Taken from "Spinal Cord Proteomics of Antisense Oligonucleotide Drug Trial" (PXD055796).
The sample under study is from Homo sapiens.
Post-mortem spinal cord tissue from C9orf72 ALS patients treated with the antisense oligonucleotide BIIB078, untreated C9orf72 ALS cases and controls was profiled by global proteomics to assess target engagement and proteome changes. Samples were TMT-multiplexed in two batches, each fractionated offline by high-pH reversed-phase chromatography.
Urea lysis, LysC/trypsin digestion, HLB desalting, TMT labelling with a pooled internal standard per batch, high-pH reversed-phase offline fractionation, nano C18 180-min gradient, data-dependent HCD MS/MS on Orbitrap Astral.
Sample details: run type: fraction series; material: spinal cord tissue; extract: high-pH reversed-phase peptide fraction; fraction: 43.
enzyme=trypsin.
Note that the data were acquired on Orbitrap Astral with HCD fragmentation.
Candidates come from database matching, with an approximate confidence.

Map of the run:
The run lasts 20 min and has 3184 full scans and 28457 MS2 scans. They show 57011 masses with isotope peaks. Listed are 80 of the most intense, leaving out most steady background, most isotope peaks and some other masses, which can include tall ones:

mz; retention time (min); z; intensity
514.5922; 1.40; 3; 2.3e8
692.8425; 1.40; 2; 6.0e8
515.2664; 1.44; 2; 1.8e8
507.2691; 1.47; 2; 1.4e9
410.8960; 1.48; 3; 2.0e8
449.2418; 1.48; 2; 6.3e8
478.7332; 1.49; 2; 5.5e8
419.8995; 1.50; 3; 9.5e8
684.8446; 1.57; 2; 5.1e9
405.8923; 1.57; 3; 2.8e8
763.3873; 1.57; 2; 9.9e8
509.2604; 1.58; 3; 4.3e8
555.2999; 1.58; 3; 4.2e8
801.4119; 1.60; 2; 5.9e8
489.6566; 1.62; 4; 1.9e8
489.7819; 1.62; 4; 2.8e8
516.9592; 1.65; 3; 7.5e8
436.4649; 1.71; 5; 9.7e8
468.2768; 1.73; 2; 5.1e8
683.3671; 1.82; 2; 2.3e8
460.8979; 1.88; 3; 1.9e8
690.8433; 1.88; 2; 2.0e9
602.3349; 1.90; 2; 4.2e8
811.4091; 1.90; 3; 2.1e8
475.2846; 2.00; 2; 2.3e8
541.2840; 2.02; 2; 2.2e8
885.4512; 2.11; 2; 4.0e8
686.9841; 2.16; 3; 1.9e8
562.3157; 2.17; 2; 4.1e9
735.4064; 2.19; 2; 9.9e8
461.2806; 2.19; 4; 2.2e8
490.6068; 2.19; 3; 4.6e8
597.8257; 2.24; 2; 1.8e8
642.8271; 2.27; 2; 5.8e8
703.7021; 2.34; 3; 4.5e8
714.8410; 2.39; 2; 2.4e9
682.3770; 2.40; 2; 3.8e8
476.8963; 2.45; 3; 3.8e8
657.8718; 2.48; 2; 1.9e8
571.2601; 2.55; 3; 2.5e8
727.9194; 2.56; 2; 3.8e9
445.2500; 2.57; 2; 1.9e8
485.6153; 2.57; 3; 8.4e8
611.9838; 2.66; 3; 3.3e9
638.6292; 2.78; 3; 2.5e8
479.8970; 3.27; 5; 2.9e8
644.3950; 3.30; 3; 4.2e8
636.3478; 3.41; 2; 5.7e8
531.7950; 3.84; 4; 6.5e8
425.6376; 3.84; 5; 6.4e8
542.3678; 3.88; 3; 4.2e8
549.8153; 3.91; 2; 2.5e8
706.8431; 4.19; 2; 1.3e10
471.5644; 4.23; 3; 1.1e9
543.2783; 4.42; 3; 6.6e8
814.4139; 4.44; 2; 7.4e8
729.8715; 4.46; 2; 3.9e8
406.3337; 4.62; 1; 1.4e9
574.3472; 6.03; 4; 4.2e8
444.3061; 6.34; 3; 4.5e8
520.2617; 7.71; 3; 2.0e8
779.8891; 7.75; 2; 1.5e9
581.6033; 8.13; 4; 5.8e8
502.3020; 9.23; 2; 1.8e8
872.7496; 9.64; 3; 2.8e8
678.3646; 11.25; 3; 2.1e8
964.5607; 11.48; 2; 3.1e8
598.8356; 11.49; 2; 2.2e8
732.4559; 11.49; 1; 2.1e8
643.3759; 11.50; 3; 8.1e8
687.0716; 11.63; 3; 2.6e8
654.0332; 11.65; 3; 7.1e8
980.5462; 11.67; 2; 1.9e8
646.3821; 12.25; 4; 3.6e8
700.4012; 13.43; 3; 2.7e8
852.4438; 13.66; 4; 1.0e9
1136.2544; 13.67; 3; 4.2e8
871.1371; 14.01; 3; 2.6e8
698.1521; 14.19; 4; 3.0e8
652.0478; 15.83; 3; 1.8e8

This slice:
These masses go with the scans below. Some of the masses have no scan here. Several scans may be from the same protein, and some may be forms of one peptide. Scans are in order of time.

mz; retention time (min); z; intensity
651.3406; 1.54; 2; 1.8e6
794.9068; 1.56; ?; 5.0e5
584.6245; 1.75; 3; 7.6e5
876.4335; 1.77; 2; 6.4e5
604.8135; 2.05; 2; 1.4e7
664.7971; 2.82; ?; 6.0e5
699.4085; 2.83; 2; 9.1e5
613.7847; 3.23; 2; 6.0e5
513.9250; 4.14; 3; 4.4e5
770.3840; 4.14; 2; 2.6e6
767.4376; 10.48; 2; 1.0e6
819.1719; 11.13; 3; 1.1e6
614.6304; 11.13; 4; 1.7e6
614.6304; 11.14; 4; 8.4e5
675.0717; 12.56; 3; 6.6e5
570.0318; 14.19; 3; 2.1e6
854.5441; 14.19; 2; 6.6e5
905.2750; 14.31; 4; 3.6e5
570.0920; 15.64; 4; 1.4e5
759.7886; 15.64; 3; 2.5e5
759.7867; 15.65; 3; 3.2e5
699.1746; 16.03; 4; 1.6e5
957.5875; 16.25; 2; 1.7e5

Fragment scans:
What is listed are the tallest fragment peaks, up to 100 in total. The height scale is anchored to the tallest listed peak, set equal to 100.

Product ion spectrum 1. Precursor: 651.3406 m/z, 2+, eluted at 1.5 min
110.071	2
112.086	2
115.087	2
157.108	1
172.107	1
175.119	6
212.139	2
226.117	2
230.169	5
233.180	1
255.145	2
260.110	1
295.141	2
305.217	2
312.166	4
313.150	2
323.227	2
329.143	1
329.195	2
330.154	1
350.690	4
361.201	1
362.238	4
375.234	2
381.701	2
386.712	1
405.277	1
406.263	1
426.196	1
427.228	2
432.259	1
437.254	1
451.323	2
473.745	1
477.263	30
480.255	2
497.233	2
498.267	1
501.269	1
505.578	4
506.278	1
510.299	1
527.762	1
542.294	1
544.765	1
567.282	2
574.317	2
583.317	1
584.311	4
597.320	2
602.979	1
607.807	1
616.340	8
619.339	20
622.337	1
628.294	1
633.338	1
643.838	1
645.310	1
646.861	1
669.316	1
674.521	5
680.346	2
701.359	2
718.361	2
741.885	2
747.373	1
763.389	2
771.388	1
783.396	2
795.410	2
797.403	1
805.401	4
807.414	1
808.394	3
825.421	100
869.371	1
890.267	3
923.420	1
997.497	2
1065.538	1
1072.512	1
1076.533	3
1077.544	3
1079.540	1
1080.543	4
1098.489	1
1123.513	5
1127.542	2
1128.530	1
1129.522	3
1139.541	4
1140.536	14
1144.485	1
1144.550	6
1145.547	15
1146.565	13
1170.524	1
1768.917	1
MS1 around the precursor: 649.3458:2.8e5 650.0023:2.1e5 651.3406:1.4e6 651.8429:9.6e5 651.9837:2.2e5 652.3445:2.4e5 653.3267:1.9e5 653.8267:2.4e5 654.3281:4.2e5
Leading candidate: [TMTpro]-GDPGSSPAGPR
P(correct): 0.99
Source protein: Calcium-binding and coiled-coil domain-containing protein 1 (CALCOCO1, Q9P1Z2)
Fragment matches: 112.086 is imm R-NH3, 157.108 is y1-H2O, 175.119 is y1, 226.117 is internal PAG, 255.145 is y2-NH3, 305.217 is tag ion, 312.166 is y3-NH3, 313.150 is internal SPAG, 329.143 is internal PGSS, 329.195 is y3, 362.238 is b1, 426.196 is internal PGSSP, 477.263 is b2, 480.255 is y5-NH3, 497.233 is internal PGSSPA, 567.282 is y6-NH3, 574.317 is b3, 584.311 is y6, 718.361 is b5, 805.401 is b6, 807.414 is y9-H2O, 808.394 is y9-NH3, 825.421 is y9, 923.420 is y10-NH3

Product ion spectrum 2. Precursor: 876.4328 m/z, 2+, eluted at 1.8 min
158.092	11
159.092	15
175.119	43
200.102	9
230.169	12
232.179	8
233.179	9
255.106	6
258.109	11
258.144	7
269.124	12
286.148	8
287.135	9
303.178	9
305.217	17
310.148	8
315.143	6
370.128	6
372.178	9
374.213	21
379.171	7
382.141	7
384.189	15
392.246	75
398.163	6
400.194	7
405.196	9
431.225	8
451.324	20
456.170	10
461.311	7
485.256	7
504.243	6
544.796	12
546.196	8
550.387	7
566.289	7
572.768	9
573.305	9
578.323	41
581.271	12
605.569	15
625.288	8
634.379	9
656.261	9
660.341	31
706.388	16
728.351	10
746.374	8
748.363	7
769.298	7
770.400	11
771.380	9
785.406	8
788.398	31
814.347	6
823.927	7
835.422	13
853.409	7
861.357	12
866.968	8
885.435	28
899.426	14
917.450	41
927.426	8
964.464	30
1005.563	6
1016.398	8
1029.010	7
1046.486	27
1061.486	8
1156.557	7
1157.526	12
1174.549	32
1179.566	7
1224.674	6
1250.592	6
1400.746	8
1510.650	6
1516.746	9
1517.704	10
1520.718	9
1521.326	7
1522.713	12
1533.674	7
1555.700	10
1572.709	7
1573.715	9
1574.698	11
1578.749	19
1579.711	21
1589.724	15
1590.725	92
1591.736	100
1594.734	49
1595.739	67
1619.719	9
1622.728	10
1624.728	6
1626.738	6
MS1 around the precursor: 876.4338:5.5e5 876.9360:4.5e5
Leading candidate: [TMTpro]-SWQEEQSAQAQR
P(correct): 0.99
Source protein: Calcium-binding and coiled-coil domain-containing protein 1 (CALCOCO1, Q9P1Z2)
Fragment matches: 158.092 is y1-NH3, 159.092 is imm W, 175.119 is y1, 269.124 is internal QSA-H2O, 286.148 is y2-NH3, 287.135 is internal QSA, 303.178 is y2, 374.213 is y3, 392.246 is b1, 573.305 is y5, 578.323 is b2, 660.341 is y6, 706.388 is b3, 770.400 is y7-H2O, 771.380 is y7-NH3, 788.398 is y7, 835.422 is b4, 899.426 is y8-H2O, 917.450 is y8, 964.464 is b5, 1046.486 is y9, 1156.557 is y10-H2O, 1157.526 is y10-NH3, 1174.549 is y10, 1179.566 is b7, 1250.592 is b8

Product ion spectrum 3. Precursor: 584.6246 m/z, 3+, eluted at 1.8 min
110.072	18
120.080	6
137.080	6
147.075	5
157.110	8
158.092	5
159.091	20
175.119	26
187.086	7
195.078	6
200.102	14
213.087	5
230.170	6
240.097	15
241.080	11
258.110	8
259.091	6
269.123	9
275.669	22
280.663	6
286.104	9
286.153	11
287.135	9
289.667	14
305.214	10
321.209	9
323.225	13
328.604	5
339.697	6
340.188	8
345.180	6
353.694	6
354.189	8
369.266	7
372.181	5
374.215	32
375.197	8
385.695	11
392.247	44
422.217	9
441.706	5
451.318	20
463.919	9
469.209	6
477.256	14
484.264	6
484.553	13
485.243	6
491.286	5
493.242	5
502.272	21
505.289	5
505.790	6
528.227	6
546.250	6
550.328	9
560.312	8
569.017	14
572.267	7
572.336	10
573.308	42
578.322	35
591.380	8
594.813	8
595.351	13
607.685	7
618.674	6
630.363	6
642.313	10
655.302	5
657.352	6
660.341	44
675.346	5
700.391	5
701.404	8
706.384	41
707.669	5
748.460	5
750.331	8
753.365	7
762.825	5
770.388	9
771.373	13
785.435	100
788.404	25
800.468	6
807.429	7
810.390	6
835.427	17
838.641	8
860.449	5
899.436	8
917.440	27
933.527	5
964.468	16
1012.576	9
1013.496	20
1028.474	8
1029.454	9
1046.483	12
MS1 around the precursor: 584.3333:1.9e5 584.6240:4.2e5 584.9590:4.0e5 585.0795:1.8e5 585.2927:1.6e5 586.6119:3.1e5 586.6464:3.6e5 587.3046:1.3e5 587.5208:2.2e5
The same neutral mass as scan 2, at another charge and at about the same time. Recurring here: that scan's b5, y1, y3, y5, y6, y7, y8 and y9.
Leading candidate: [TMTpro]-SWQEEQSAQAQR
P(correct): 0.99
Source protein: Calcium-binding and coiled-coil domain-containing protein 1 (CALCOCO1, Q9P1Z2)
Fragment matches: 157.110 is y1-H2O, 158.092 is y1-NH3, 159.091 is imm W, 175.119 is y1, 200.102 is internal AQ, 240.097 is internal QE-H2O, 241.080 is internal EE-H2O, 258.110 is internal QE, 259.091 is internal EE, 269.123 is internal QSA-H2O, 286.153 is y2-NH3, 287.135 is internal QSA, 305.214 is tag ion, 374.215 is y3, 385.695 is y7-H2O++, 392.247 is b1, 484.264 is y4-H2O, 485.243 is y4-NH3, 502.272 is y4, 550.328 is a2, 560.312 is b2-H2O, 573.308 is y5, 578.322 is b2, 660.341 is y6, 706.384 is b3, 770.388 is y7-H2O, 771.373 is y7-NH3, 788.404 is y7, 807.429 is a4, 835.427 is b4, 899.436 is y8-H2O, 917.440 is y8, 964.468 is b5, 1028.474 is y9-H2O, 1029.454 is y9-NH3, 1046.483 is y9

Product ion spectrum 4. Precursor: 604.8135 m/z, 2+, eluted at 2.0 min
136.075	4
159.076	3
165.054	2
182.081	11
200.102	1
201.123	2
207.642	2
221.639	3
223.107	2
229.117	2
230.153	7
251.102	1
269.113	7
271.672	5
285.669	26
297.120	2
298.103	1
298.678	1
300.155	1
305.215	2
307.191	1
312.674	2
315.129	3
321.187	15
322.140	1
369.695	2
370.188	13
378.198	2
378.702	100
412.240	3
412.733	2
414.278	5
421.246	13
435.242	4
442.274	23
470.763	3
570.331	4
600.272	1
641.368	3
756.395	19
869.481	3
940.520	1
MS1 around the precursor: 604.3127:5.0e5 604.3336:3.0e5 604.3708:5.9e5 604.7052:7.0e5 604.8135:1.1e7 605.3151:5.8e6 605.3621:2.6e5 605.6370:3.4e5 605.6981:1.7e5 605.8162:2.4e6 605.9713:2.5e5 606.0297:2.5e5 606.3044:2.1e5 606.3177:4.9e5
Leading candidate: [TMTpro]-HQADIASY
P(correct): 0.99
Source protein: Neurofilament heavy polypeptide (NEFH, P12036)
Fragment matches: 136.075 is imm Y, 159.076 is internal AS, 182.081 is y1, 200.102 is internal QA, 201.123 is internal DI-CO, 229.117 is internal DI, 251.102 is y2-H2O, 269.113 is y2, 300.155 is internal ADI, 305.215 is tag ion, 315.129 is internal QAD, 322.140 is y3-H2O, 369.695 is b4-H2O++, 370.188 is b4-NH3++, 378.702 is b4++, 414.278 is a1, 435.242 is b5++, 442.274 is b1, 470.763 is b6++, 570.331 is b2, 641.368 is b3, 756.395 is b4, 869.481 is b5, 940.520 is b6

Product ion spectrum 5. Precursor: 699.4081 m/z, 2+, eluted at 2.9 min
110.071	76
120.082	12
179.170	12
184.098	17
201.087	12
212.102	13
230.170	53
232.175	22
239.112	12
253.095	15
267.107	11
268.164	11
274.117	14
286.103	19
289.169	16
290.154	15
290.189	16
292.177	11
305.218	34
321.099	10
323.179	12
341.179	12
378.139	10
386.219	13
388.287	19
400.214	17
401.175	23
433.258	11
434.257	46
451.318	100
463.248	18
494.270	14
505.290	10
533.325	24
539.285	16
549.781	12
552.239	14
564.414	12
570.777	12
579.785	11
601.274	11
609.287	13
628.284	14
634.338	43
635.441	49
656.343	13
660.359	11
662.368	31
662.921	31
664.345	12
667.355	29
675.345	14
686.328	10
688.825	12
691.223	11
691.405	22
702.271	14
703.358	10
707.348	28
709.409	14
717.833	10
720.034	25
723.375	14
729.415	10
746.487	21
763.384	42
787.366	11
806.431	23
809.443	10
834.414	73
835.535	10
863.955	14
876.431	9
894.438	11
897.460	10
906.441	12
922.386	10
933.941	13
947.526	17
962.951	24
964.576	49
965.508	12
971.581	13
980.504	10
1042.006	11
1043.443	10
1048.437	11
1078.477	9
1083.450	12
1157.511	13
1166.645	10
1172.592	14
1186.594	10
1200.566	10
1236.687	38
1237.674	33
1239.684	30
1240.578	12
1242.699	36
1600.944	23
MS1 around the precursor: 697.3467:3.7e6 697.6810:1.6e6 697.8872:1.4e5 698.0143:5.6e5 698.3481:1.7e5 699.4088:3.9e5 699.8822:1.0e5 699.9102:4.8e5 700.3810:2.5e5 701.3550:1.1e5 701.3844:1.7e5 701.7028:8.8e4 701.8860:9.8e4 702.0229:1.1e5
Leading candidate: [TMTpro]-EEAEAIK[TMTpro]
P(correct): 0.45
Other contenders: [TMTpro]-EEAEALK[TMTpro] (0.45)
Source protein: Secretogranin-3 (SCG3, Q8WXD2) (or a close relative)
Fragment matches, taking the likeliest candidate: 434.257 is b1, 451.318 is y1, 564.414 is y2, 634.338 is b3, 635.441 is y3, 746.487 is y4-H2O, 763.384 is b4, 834.414 is b5, 835.535 is y5, 947.526 is y6-NH3, 964.576 is y6

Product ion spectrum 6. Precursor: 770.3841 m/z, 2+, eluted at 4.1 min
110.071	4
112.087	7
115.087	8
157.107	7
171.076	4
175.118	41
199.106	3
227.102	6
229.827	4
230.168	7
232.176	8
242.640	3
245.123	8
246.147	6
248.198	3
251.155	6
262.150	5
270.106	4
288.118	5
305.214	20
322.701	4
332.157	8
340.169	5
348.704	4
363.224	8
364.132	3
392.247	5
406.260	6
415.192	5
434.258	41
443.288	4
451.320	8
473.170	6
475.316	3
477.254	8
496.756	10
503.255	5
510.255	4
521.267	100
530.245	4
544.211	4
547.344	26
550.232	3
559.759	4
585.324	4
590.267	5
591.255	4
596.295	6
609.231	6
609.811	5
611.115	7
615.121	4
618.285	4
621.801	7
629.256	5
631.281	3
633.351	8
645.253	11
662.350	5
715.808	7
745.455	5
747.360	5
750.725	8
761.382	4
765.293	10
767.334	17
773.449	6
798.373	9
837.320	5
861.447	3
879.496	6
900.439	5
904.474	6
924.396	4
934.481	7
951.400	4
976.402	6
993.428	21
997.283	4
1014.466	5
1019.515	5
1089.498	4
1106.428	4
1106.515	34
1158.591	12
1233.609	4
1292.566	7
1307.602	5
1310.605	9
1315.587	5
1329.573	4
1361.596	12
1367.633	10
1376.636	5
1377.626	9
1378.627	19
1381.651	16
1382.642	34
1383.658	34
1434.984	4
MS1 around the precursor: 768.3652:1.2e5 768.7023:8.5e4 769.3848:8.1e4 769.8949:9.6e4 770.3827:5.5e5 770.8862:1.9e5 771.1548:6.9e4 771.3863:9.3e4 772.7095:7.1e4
Leading candidate: [TMTpro]-ELPEMDATSSR
P(correct): 0.99
Source protein: C-Jun-amino-terminal kinase-interacting protein 3 (MAPK8IP3, Q9UPT6)
Fragment matches: 112.087 is imm R-NH3, 157.107 is y1-H2O, 175.118 is y1, 245.123 is y2-NH3, 262.150 is y2, 270.106 is internal DAT-H2O, 288.118 is internal DAT, 305.214 is tag ion, 332.157 is y3-NH3, 406.260 is a1, 434.258 is b1, 473.170 is internal PEMD, 503.255 is y5-H2O, 521.267 is y5, 547.344 is b2, 618.285 is y6-H2O, 645.253 is internal PEMDAT, 761.382 is precursor-H2O++, 767.334 is y7, 904.474 is b5, 976.402 is y9-NH3, 993.428 is y9, 1019.515 is b6, 1089.498 is y10-NH3, 1106.515 is y10

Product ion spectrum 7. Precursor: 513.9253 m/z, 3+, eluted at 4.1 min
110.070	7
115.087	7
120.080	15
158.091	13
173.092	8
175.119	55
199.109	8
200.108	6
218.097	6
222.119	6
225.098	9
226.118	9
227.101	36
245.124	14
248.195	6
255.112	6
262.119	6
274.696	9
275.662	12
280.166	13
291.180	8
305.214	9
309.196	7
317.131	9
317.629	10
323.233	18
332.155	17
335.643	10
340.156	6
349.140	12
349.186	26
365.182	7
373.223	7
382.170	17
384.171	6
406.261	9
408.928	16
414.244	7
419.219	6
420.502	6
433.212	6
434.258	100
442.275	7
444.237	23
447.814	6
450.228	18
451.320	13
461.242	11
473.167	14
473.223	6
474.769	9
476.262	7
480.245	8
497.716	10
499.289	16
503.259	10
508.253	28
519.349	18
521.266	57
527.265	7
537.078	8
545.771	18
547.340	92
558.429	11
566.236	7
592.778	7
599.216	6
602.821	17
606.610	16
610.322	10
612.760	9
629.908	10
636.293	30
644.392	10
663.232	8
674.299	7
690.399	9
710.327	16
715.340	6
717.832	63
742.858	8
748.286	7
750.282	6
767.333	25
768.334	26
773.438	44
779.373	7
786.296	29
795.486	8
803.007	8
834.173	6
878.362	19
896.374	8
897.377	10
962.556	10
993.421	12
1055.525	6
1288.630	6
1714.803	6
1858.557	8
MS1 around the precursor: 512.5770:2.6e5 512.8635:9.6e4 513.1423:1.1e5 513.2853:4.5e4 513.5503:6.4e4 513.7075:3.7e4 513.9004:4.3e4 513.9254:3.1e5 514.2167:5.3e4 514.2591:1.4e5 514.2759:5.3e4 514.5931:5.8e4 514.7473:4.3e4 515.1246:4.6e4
Same neutral mass as scan 6, at another charge and at about the same time. Recurring here: that scan's b1, b2, y1, y5, y7 and y9.
Leading candidate: [TMTpro]-ELPEMDATSSR
P(correct): 0.99
Source protein: C-Jun-amino-terminal kinase-interacting protein 3 (MAPK8IP3, Q9UPT6)
Fragment matches: 158.091 is y1-NH3, 173.092 is internal AT, 175.119 is y1, 199.109 is internal PE-CO, 227.101 is internal PE, 245.124 is y2-NH3, 305.214 is tag ion, 332.155 is y3-NH3, 349.186 is y3, 384.171 is y7++, 406.261 is a1, 434.258 is b1, 450.228 is y4, 473.167 is internal PEMD, 503.259 is y5-H2O, 508.253 is precursor-NH3+++, 519.349 is a2, 521.266 is y5, 547.340 is b2, 636.293 is y6, 644.392 is b3, 767.333 is y7, 773.438 is b4, 878.362 is y8-H2O, 896.374 is y8, 993.421 is y9

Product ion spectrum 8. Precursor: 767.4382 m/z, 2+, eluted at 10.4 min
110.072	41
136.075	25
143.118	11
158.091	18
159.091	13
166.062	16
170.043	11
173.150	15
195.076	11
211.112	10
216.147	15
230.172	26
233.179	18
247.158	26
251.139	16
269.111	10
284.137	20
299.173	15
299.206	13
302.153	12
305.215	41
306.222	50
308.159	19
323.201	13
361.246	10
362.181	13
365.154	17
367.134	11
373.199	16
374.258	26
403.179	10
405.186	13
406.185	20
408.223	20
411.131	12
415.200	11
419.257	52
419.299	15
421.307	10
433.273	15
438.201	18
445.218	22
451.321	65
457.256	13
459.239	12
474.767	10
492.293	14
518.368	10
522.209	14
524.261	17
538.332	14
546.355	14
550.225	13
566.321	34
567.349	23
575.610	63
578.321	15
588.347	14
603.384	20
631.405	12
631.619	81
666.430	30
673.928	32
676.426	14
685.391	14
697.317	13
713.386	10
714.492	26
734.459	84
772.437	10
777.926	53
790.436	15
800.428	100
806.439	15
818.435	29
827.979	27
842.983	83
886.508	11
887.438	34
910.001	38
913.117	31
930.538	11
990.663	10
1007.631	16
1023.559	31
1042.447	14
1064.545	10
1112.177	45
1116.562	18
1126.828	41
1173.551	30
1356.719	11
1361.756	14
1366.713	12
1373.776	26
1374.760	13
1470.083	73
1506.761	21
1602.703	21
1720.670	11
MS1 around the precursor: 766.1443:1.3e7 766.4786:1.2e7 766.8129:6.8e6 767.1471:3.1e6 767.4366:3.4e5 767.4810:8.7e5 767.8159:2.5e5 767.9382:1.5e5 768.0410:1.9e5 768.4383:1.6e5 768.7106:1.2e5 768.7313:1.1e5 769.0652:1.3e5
Leading candidate: [TMTpro]-GGFFSPWK[TMTpro]
P(correct): 0.95
Source protein: Membrane-associated guanylate kinase, WW and PDZ domain-containing protein 2 (MAGI2, Q86UL8)
Fragment matches: 159.091 is imm W, 305.215 is tag ion, 419.257 is b2, 451.321 is y1, 538.332 is a3, 566.321 is b3, 578.321 is y7-NH3++, 713.386 is b4, 734.459 is y3, 772.437 is a5, 800.428 is b5

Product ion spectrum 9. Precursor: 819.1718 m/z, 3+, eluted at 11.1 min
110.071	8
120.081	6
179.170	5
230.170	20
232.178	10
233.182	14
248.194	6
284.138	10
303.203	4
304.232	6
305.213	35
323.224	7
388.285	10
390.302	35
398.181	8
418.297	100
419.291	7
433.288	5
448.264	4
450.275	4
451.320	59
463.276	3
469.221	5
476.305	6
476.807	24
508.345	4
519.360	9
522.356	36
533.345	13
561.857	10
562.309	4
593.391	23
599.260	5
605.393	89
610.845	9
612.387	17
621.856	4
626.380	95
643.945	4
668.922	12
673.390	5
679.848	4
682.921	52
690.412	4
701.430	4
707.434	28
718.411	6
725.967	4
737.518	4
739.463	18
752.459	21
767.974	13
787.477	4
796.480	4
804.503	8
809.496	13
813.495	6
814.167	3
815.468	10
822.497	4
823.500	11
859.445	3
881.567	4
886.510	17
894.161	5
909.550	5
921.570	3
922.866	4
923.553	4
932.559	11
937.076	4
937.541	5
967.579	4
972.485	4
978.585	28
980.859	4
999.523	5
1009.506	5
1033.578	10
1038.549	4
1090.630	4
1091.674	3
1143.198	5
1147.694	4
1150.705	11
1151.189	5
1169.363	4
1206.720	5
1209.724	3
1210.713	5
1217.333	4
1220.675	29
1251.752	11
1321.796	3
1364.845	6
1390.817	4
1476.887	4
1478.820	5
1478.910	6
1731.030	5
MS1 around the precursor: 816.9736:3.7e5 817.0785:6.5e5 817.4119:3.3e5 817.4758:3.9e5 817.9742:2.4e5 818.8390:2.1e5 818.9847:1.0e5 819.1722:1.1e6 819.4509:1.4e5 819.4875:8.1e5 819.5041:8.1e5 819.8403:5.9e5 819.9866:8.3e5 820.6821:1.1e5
Leading candidate: [TMTpro]-K[TMTpro]QSLGELIGTLNAAK[TMTpro]
P(correct): 0.99
Source protein: Triosephosphate isomerase (TPI1, P60174)
Fragment matches: 305.213 is tag ion, 433.288 is b2++, 451.320 is y1, 476.807 is b3++, 522.356 is y2, 533.345 is b4++, 561.857 is b5++, 593.391 is y3, 626.380 is b6++, 682.921 is b7++, 690.412 is y4-NH3, 707.434 is y4, 737.518 is b1, 739.463 is b8++, 752.459 is y12++, 767.974 is b9++, 809.496 is b10-H2O++, 813.495 is precursor-NH3+++, 921.570 is y6, 923.553 is b12-NH3++, 967.579 is b13++, 978.585 is y7, 1091.674 is y8, 1251.752 is b6, 1364.845 is b7, 1390.817 is y11

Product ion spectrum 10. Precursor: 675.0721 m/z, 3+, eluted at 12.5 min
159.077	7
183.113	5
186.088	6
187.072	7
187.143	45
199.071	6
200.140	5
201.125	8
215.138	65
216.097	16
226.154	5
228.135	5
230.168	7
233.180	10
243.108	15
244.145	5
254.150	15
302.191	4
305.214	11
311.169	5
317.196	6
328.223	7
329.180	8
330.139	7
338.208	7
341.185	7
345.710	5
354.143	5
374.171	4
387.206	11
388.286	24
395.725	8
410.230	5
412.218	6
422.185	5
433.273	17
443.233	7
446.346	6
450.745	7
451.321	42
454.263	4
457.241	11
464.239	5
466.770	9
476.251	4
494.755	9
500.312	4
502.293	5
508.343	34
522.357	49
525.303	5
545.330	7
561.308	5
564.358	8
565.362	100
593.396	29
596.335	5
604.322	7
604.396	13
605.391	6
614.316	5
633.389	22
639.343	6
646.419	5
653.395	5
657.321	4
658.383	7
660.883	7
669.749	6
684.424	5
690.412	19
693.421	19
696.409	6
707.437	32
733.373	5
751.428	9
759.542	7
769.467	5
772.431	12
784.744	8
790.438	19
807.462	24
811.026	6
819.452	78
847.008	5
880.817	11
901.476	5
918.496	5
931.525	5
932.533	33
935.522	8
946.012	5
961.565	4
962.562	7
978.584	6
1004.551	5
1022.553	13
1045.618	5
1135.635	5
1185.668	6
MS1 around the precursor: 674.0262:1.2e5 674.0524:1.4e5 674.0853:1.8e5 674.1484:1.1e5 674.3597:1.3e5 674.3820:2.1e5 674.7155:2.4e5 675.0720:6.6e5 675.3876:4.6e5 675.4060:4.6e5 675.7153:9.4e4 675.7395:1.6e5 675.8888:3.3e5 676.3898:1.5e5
Relative to scan 9, the neutral mass is about 432.30 Da lighter. Recurring here: that scan's y1, y2, y3, y4 and y7. Moved by the same mass: scan 9's b6 to 819.452 (b5 here), b7 to 932.533 (b6 here).
Leading candidate: [TMTpro]-QSLGELIGTLNAAK[TMTpro]
P(correct): 0.99
Source protein: Triosephosphate isomerase (TPI1, P60174)
Fragment matches: 305.214 is tag ion, 311.169 is internal TLN-H2O, 329.180 is internal TLN, 345.710 is y4-NH3++, 433.273 is b1, 451.321 is y1, 502.293 is b2-H2O, 522.357 is y2, 593.396 is y3, 605.391 is a3, 633.389 is b3, 690.412 is b4, 707.437 is y4, 819.452 is b5, 932.533 is b6, 961.565 is y7-NH3, 978.584 is y7, 1045.618 is b7, 1185.668 is b9-H2O

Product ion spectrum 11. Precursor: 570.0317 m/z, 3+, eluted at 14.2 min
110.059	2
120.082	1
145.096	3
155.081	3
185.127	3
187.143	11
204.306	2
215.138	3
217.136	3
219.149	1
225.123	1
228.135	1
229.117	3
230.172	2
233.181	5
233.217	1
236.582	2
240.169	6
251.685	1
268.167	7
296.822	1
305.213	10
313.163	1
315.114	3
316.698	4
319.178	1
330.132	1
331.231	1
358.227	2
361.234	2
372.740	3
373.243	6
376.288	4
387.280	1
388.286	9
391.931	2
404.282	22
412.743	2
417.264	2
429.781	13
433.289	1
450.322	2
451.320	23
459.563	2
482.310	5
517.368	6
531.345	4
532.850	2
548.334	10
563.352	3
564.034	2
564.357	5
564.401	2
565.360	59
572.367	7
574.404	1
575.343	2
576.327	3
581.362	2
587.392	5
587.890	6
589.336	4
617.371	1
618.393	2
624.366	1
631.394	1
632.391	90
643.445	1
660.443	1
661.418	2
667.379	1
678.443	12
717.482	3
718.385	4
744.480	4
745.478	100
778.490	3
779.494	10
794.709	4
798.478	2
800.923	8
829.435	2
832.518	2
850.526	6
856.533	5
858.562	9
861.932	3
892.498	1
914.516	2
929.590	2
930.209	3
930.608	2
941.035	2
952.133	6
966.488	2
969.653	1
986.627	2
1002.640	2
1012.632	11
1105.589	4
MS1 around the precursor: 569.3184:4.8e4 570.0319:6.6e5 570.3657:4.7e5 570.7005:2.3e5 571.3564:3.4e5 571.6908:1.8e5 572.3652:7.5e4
Leading candidate: [TMTpro]-VLDIIATINK[TMTpro]
P(correct): 0.99
Source protein: Beta-hexosaminidase subunit beta (HEXB, P07686)
Fragment matches: 185.127 is internal IA, 187.143 is internal TI-CO, 215.138 is internal TI, 228.135 is internal IN, 229.117 is internal LD, 305.213 is tag ion, 376.288 is a1, 404.282 is b1, 451.320 is y1, 482.310 is y6++, 517.368 is b2, 548.334 is y2-NH3, 564.034 is precursor-H2O+++, 564.357 is precursor-NH3+++, 565.360 is y2, 632.391 is b3, 661.418 is y3-NH3, 678.443 is y3, 717.482 is a4, 745.478 is b4, 779.494 is y4, 832.518 is y5-H2O, 850.526 is y5, 858.562 is b5, 929.590 is b6, 1012.632 is b7-H2O

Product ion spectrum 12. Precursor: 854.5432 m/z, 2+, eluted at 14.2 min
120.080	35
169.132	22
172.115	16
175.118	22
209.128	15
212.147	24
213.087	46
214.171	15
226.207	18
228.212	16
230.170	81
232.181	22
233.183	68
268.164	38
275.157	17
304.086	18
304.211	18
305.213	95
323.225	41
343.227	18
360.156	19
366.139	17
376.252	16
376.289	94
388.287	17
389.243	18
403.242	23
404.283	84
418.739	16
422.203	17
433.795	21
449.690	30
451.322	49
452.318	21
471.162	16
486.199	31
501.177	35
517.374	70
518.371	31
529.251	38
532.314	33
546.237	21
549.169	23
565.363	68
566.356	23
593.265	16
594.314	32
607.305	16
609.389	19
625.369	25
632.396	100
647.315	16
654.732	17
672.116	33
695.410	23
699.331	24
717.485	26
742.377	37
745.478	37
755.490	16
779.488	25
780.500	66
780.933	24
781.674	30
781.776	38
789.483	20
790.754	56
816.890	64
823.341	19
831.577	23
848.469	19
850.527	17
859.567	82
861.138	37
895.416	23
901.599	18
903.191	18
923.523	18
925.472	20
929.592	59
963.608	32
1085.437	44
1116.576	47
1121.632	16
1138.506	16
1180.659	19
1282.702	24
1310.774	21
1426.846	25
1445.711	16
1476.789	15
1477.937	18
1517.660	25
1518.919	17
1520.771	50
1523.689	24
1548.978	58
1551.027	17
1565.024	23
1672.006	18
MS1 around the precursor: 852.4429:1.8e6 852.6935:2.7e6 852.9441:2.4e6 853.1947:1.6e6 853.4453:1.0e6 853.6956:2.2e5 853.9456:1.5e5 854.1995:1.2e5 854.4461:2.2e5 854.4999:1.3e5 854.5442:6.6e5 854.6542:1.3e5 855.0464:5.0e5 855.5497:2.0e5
The same neutral mass as scan 11, in a different charge state and at about the same time. Shared peaks include that scan's b2, b3, b4, b6, y1, y2, y4 and y5.
Leading candidate: [TMTpro]-VLDIIATINK[TMTpro]
P(correct): 0.99
Source protein: Beta-hexosaminidase subunit beta (HEXB, P07686)
Fragment matches: 305.213 is tag ion, 376.289 is a1, 404.283 is b1, 451.322 is y1, 517.374 is b2, 565.363 is y2, 632.396 is b3, 717.485 is a4, 745.478 is b4, 779.488 is y4, 850.527 is y5, 901.599 is a6, 929.592 is b6, 963.608 is y6

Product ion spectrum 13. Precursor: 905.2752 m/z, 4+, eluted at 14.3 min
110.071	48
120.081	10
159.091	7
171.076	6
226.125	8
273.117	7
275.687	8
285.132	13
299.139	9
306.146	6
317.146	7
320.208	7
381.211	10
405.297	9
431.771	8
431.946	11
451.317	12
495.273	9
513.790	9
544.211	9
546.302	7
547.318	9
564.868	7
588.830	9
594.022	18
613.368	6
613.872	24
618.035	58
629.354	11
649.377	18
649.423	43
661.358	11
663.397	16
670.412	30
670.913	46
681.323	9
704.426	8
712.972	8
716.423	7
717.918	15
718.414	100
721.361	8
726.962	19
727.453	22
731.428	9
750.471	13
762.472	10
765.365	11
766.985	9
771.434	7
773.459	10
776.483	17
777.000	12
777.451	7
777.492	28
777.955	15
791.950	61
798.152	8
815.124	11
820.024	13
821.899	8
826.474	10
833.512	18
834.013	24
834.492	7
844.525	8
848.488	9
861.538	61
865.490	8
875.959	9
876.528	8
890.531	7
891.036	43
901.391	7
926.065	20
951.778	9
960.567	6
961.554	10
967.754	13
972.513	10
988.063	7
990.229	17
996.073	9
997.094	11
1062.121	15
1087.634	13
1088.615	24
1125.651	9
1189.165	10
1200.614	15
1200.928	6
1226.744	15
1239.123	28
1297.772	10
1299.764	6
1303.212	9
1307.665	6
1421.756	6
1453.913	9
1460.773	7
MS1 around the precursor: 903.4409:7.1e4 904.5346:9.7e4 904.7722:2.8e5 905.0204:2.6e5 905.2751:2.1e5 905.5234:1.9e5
Leading candidate: [TMTpro]-K[TMTpro]FGGIDILVNNASAISLTNTLDTPTK[TMTpro] as its M+2 isotope
P(correct): 0.90
Source protein: Hydroxysteroid dehydrogenase-like protein 2 (HSDL2, Q6YN16)
Fragment matches: 120.081 is imm F, 451.317 is y1, 588.830 is y8-NH3++, 613.872 is b6++, 649.423 is y3, 670.412 is b7++, 670.913 is b7++ isotope, 726.962 is b8++, 750.471 is y4, 776.483 is b9++, 833.512 is b10++, 834.013 is b10++ isotope, 865.490 is y5, 890.531 is b11++, 891.036 is b11++ isotope, 926.065 is b12++, 960.567 is y6-H2O, 961.554 is y6-NH3, 996.073 is b14-H2O++, 1226.744 is b6

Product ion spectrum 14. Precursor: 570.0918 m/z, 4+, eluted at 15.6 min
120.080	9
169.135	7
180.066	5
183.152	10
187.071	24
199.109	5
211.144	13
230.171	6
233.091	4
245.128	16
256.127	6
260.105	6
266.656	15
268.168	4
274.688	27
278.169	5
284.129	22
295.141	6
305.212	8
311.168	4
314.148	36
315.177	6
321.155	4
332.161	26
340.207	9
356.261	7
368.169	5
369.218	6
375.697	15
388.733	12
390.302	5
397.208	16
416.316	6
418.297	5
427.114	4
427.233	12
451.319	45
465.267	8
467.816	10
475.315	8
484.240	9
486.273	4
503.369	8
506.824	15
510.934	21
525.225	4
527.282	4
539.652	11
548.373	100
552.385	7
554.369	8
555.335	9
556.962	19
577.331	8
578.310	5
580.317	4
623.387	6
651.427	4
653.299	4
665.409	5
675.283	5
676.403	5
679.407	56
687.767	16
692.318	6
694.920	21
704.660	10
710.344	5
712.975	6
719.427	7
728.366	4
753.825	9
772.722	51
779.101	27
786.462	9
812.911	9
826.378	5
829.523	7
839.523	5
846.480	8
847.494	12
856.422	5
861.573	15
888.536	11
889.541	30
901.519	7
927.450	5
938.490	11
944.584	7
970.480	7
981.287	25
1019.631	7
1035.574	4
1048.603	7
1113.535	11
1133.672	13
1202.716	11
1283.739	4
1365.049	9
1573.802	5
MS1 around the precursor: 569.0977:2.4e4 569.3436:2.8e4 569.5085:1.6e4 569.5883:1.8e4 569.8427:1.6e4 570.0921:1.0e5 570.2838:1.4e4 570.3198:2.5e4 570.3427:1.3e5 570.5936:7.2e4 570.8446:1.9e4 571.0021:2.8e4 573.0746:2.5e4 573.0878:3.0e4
Leading candidate: [TMTpro]-IGFGPIPFSLPEGLPK[TMTpro]
P(correct): 0.99
Source protein: Neurofilament heavy polypeptide (NEFH, P12036)
Fragment matches: 120.080 is imm F, 274.688 is y2++, 305.212 is tag ion, 314.148 is internal PFS-H2O, 332.161 is internal PFS, 390.302 is a1, 397.208 is internal LPEG, 418.297 is b1, 451.319 is y1, 475.315 is b2, 548.373 is y2, 679.407 is b4, 694.920 is y10++, 829.523 is y5-H2O, 889.541 is b6, 944.584 is y6, 1133.672 is b8

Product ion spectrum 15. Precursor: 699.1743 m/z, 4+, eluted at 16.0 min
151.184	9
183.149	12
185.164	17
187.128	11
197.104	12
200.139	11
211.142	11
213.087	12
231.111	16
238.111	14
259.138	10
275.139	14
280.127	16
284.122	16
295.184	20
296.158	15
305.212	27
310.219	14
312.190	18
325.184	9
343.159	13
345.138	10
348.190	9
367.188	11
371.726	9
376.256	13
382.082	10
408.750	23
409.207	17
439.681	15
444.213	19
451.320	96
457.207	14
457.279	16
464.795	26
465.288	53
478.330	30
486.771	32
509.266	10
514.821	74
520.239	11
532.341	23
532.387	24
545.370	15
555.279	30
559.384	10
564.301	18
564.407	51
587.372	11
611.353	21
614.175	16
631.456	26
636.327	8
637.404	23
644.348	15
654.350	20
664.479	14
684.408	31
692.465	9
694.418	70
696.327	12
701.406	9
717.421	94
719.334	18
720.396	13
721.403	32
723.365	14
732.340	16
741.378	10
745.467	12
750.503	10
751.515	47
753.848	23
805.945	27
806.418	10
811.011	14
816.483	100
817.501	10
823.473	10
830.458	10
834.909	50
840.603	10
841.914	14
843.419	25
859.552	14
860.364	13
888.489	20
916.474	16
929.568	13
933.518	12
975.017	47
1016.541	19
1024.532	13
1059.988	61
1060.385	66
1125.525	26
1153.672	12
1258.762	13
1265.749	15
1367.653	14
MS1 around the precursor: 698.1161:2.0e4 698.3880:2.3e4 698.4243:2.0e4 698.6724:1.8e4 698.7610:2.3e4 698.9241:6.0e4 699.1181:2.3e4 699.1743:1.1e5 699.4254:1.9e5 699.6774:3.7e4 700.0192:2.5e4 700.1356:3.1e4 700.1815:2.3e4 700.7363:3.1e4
Leading candidate: [TMTpro]-LNGQVLVFTLPLTDQVSVIK[TMTpro] as its M+1 isotope
P(correct): 0.90
Source protein: Splicing factor 3A subunit 1 (SF3A1, Q15459)
Fragment matches: 305.212 is tag ion, 312.190 is internal TLP, 343.159 is internal DQV, 345.138 is internal TDQ, 348.190 is internal VFT, 451.320 is y1, 532.341 is b2, 555.279 is internal PLTDQ, 564.407 is y2, 694.418 is precursor-H2O++++, 717.421 is b4, 750.503 is y4, 816.483 is b5, 929.568 is b6, 1258.762 is b9-H2O

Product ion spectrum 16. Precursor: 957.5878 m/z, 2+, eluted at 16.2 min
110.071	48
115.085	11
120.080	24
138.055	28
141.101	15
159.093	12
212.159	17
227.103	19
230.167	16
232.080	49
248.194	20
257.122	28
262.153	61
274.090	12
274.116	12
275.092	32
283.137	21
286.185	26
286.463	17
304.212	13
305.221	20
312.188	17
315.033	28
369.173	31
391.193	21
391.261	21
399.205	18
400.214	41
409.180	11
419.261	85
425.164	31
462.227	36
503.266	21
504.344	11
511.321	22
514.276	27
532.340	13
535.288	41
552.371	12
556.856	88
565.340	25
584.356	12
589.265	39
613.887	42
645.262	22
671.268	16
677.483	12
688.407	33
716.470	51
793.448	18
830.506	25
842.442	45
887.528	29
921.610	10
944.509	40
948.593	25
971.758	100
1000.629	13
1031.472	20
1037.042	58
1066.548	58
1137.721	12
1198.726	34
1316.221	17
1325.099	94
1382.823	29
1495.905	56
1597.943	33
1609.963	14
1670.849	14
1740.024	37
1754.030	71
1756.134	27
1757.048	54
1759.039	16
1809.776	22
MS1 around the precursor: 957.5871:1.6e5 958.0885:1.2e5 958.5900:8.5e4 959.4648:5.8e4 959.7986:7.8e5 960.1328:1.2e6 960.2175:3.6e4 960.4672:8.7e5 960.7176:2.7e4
Leading candidate: [TMTpro]-NLALGGGLLLLLAESR
P(correct): 0.99
Source protein: Surfeit locus protein 4 (SURF4, O15260)
Fragment matches: 262.153 is y2, 391.193 is y3, 391.261 is a1, 419.261 is b1, 462.227 is y4, 504.344 is a2, 532.340 is b2, 688.407 is y6, 716.470 is b4, 830.506 is b6, 887.528 is b7, 948.593 is precursor-H2O++, 1000.629 is b8, 1198.726 is y12, 1382.823 is y14, 1495.905 is y15

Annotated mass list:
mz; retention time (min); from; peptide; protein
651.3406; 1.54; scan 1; [TMTpro]-GDPGSSPAGPR; CALCOCO1
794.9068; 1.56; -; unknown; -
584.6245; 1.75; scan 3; [TMTpro]-SWQEEQSAQAQR; CALCOCO1
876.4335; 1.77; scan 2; [TMTpro]-SWQEEQSAQAQR; CALCOCO1
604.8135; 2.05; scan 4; [TMTpro]-HQADIASY; NEFH
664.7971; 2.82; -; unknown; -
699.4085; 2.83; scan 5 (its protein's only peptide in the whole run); [TMTpro]-EEAEAIK[TMTpro] (I or L uncertain); SCG3 (or a close relative) (rests on one peptide)
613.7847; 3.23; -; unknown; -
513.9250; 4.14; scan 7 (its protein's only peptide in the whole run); [TMTpro]-ELPEMDATSSR; MAPK8IP3 (rests on one peptide)
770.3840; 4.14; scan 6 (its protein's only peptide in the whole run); [TMTpro]-ELPEMDATSSR; MAPK8IP3 (rests on one peptide)
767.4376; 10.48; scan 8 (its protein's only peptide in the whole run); [TMTpro]-GGFFSPWK[TMTpro]; MAGI2 (rests on one peptide)
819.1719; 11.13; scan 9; [TMTpro]-K[TMTpro]QSLGELIGTLNAAK[TMTpro]; TPI1
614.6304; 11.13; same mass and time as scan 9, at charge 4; [TMTpro]-K[TMTpro]QSLGELIGTLNAAK[TMTpro]; TPI1
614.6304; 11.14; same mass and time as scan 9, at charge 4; [TMTpro]-K[TMTpro]QSLGELIGTLNAAK[TMTpro]; TPI1
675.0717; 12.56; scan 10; [TMTpro]-QSLGELIGTLNAAK[TMTpro]; TPI1
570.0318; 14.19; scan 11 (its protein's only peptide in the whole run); [TMTpro]-VLDIIATINK[TMTpro]; HEXB (rests on one peptide)
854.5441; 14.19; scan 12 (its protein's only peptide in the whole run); [TMTpro]-VLDIIATINK[TMTpro]; HEXB (rests on one peptide)
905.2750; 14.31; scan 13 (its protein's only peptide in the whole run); [TMTpro]-K[TMTpro]FGGIDILVNNASAISLTNTLDTPTK[TMTpro] as its M+2 isotope; HSDL2 (rests on one peptide)
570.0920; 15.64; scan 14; [TMTpro]-IGFGPIPFSLPEGLPK[TMTpro]; NEFH
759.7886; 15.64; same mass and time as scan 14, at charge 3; [TMTpro]-IGFGPIPFSLPEGLPK[TMTpro]; NEFH
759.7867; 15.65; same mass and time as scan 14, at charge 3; [TMTpro]-IGFGPIPFSLPEGLPK[TMTpro]; NEFH
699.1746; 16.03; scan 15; [TMTpro]-LNGQVLVFTLPLTDQVSVIK[TMTpro] as its M+1 isotope; SF3A1
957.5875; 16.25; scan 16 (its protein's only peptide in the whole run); [TMTpro]-NLALGGGLLLLLAESR; SURF4 (rests on one peptide)

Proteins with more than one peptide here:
- Scans 1, 2 and 3: 2 peptides of Calcium-binding and coiled-coil domain-containing protein 1 (CALCOCO1, Q9P1Z2). These scans cover residues 305-316 and 558-568 of its 691 residues.
- Scans 4 and 14: 2 peptides of Neurofilament heavy polypeptide (NEFH, P12036). These scans cover residues 353-360 and 413-428 of its 1020 residues.
- Scans 9 and 10: 2 peptides of Triosephosphate isomerase (TPI1, P60174). These scans cover residues 19-33 of its 249 residues.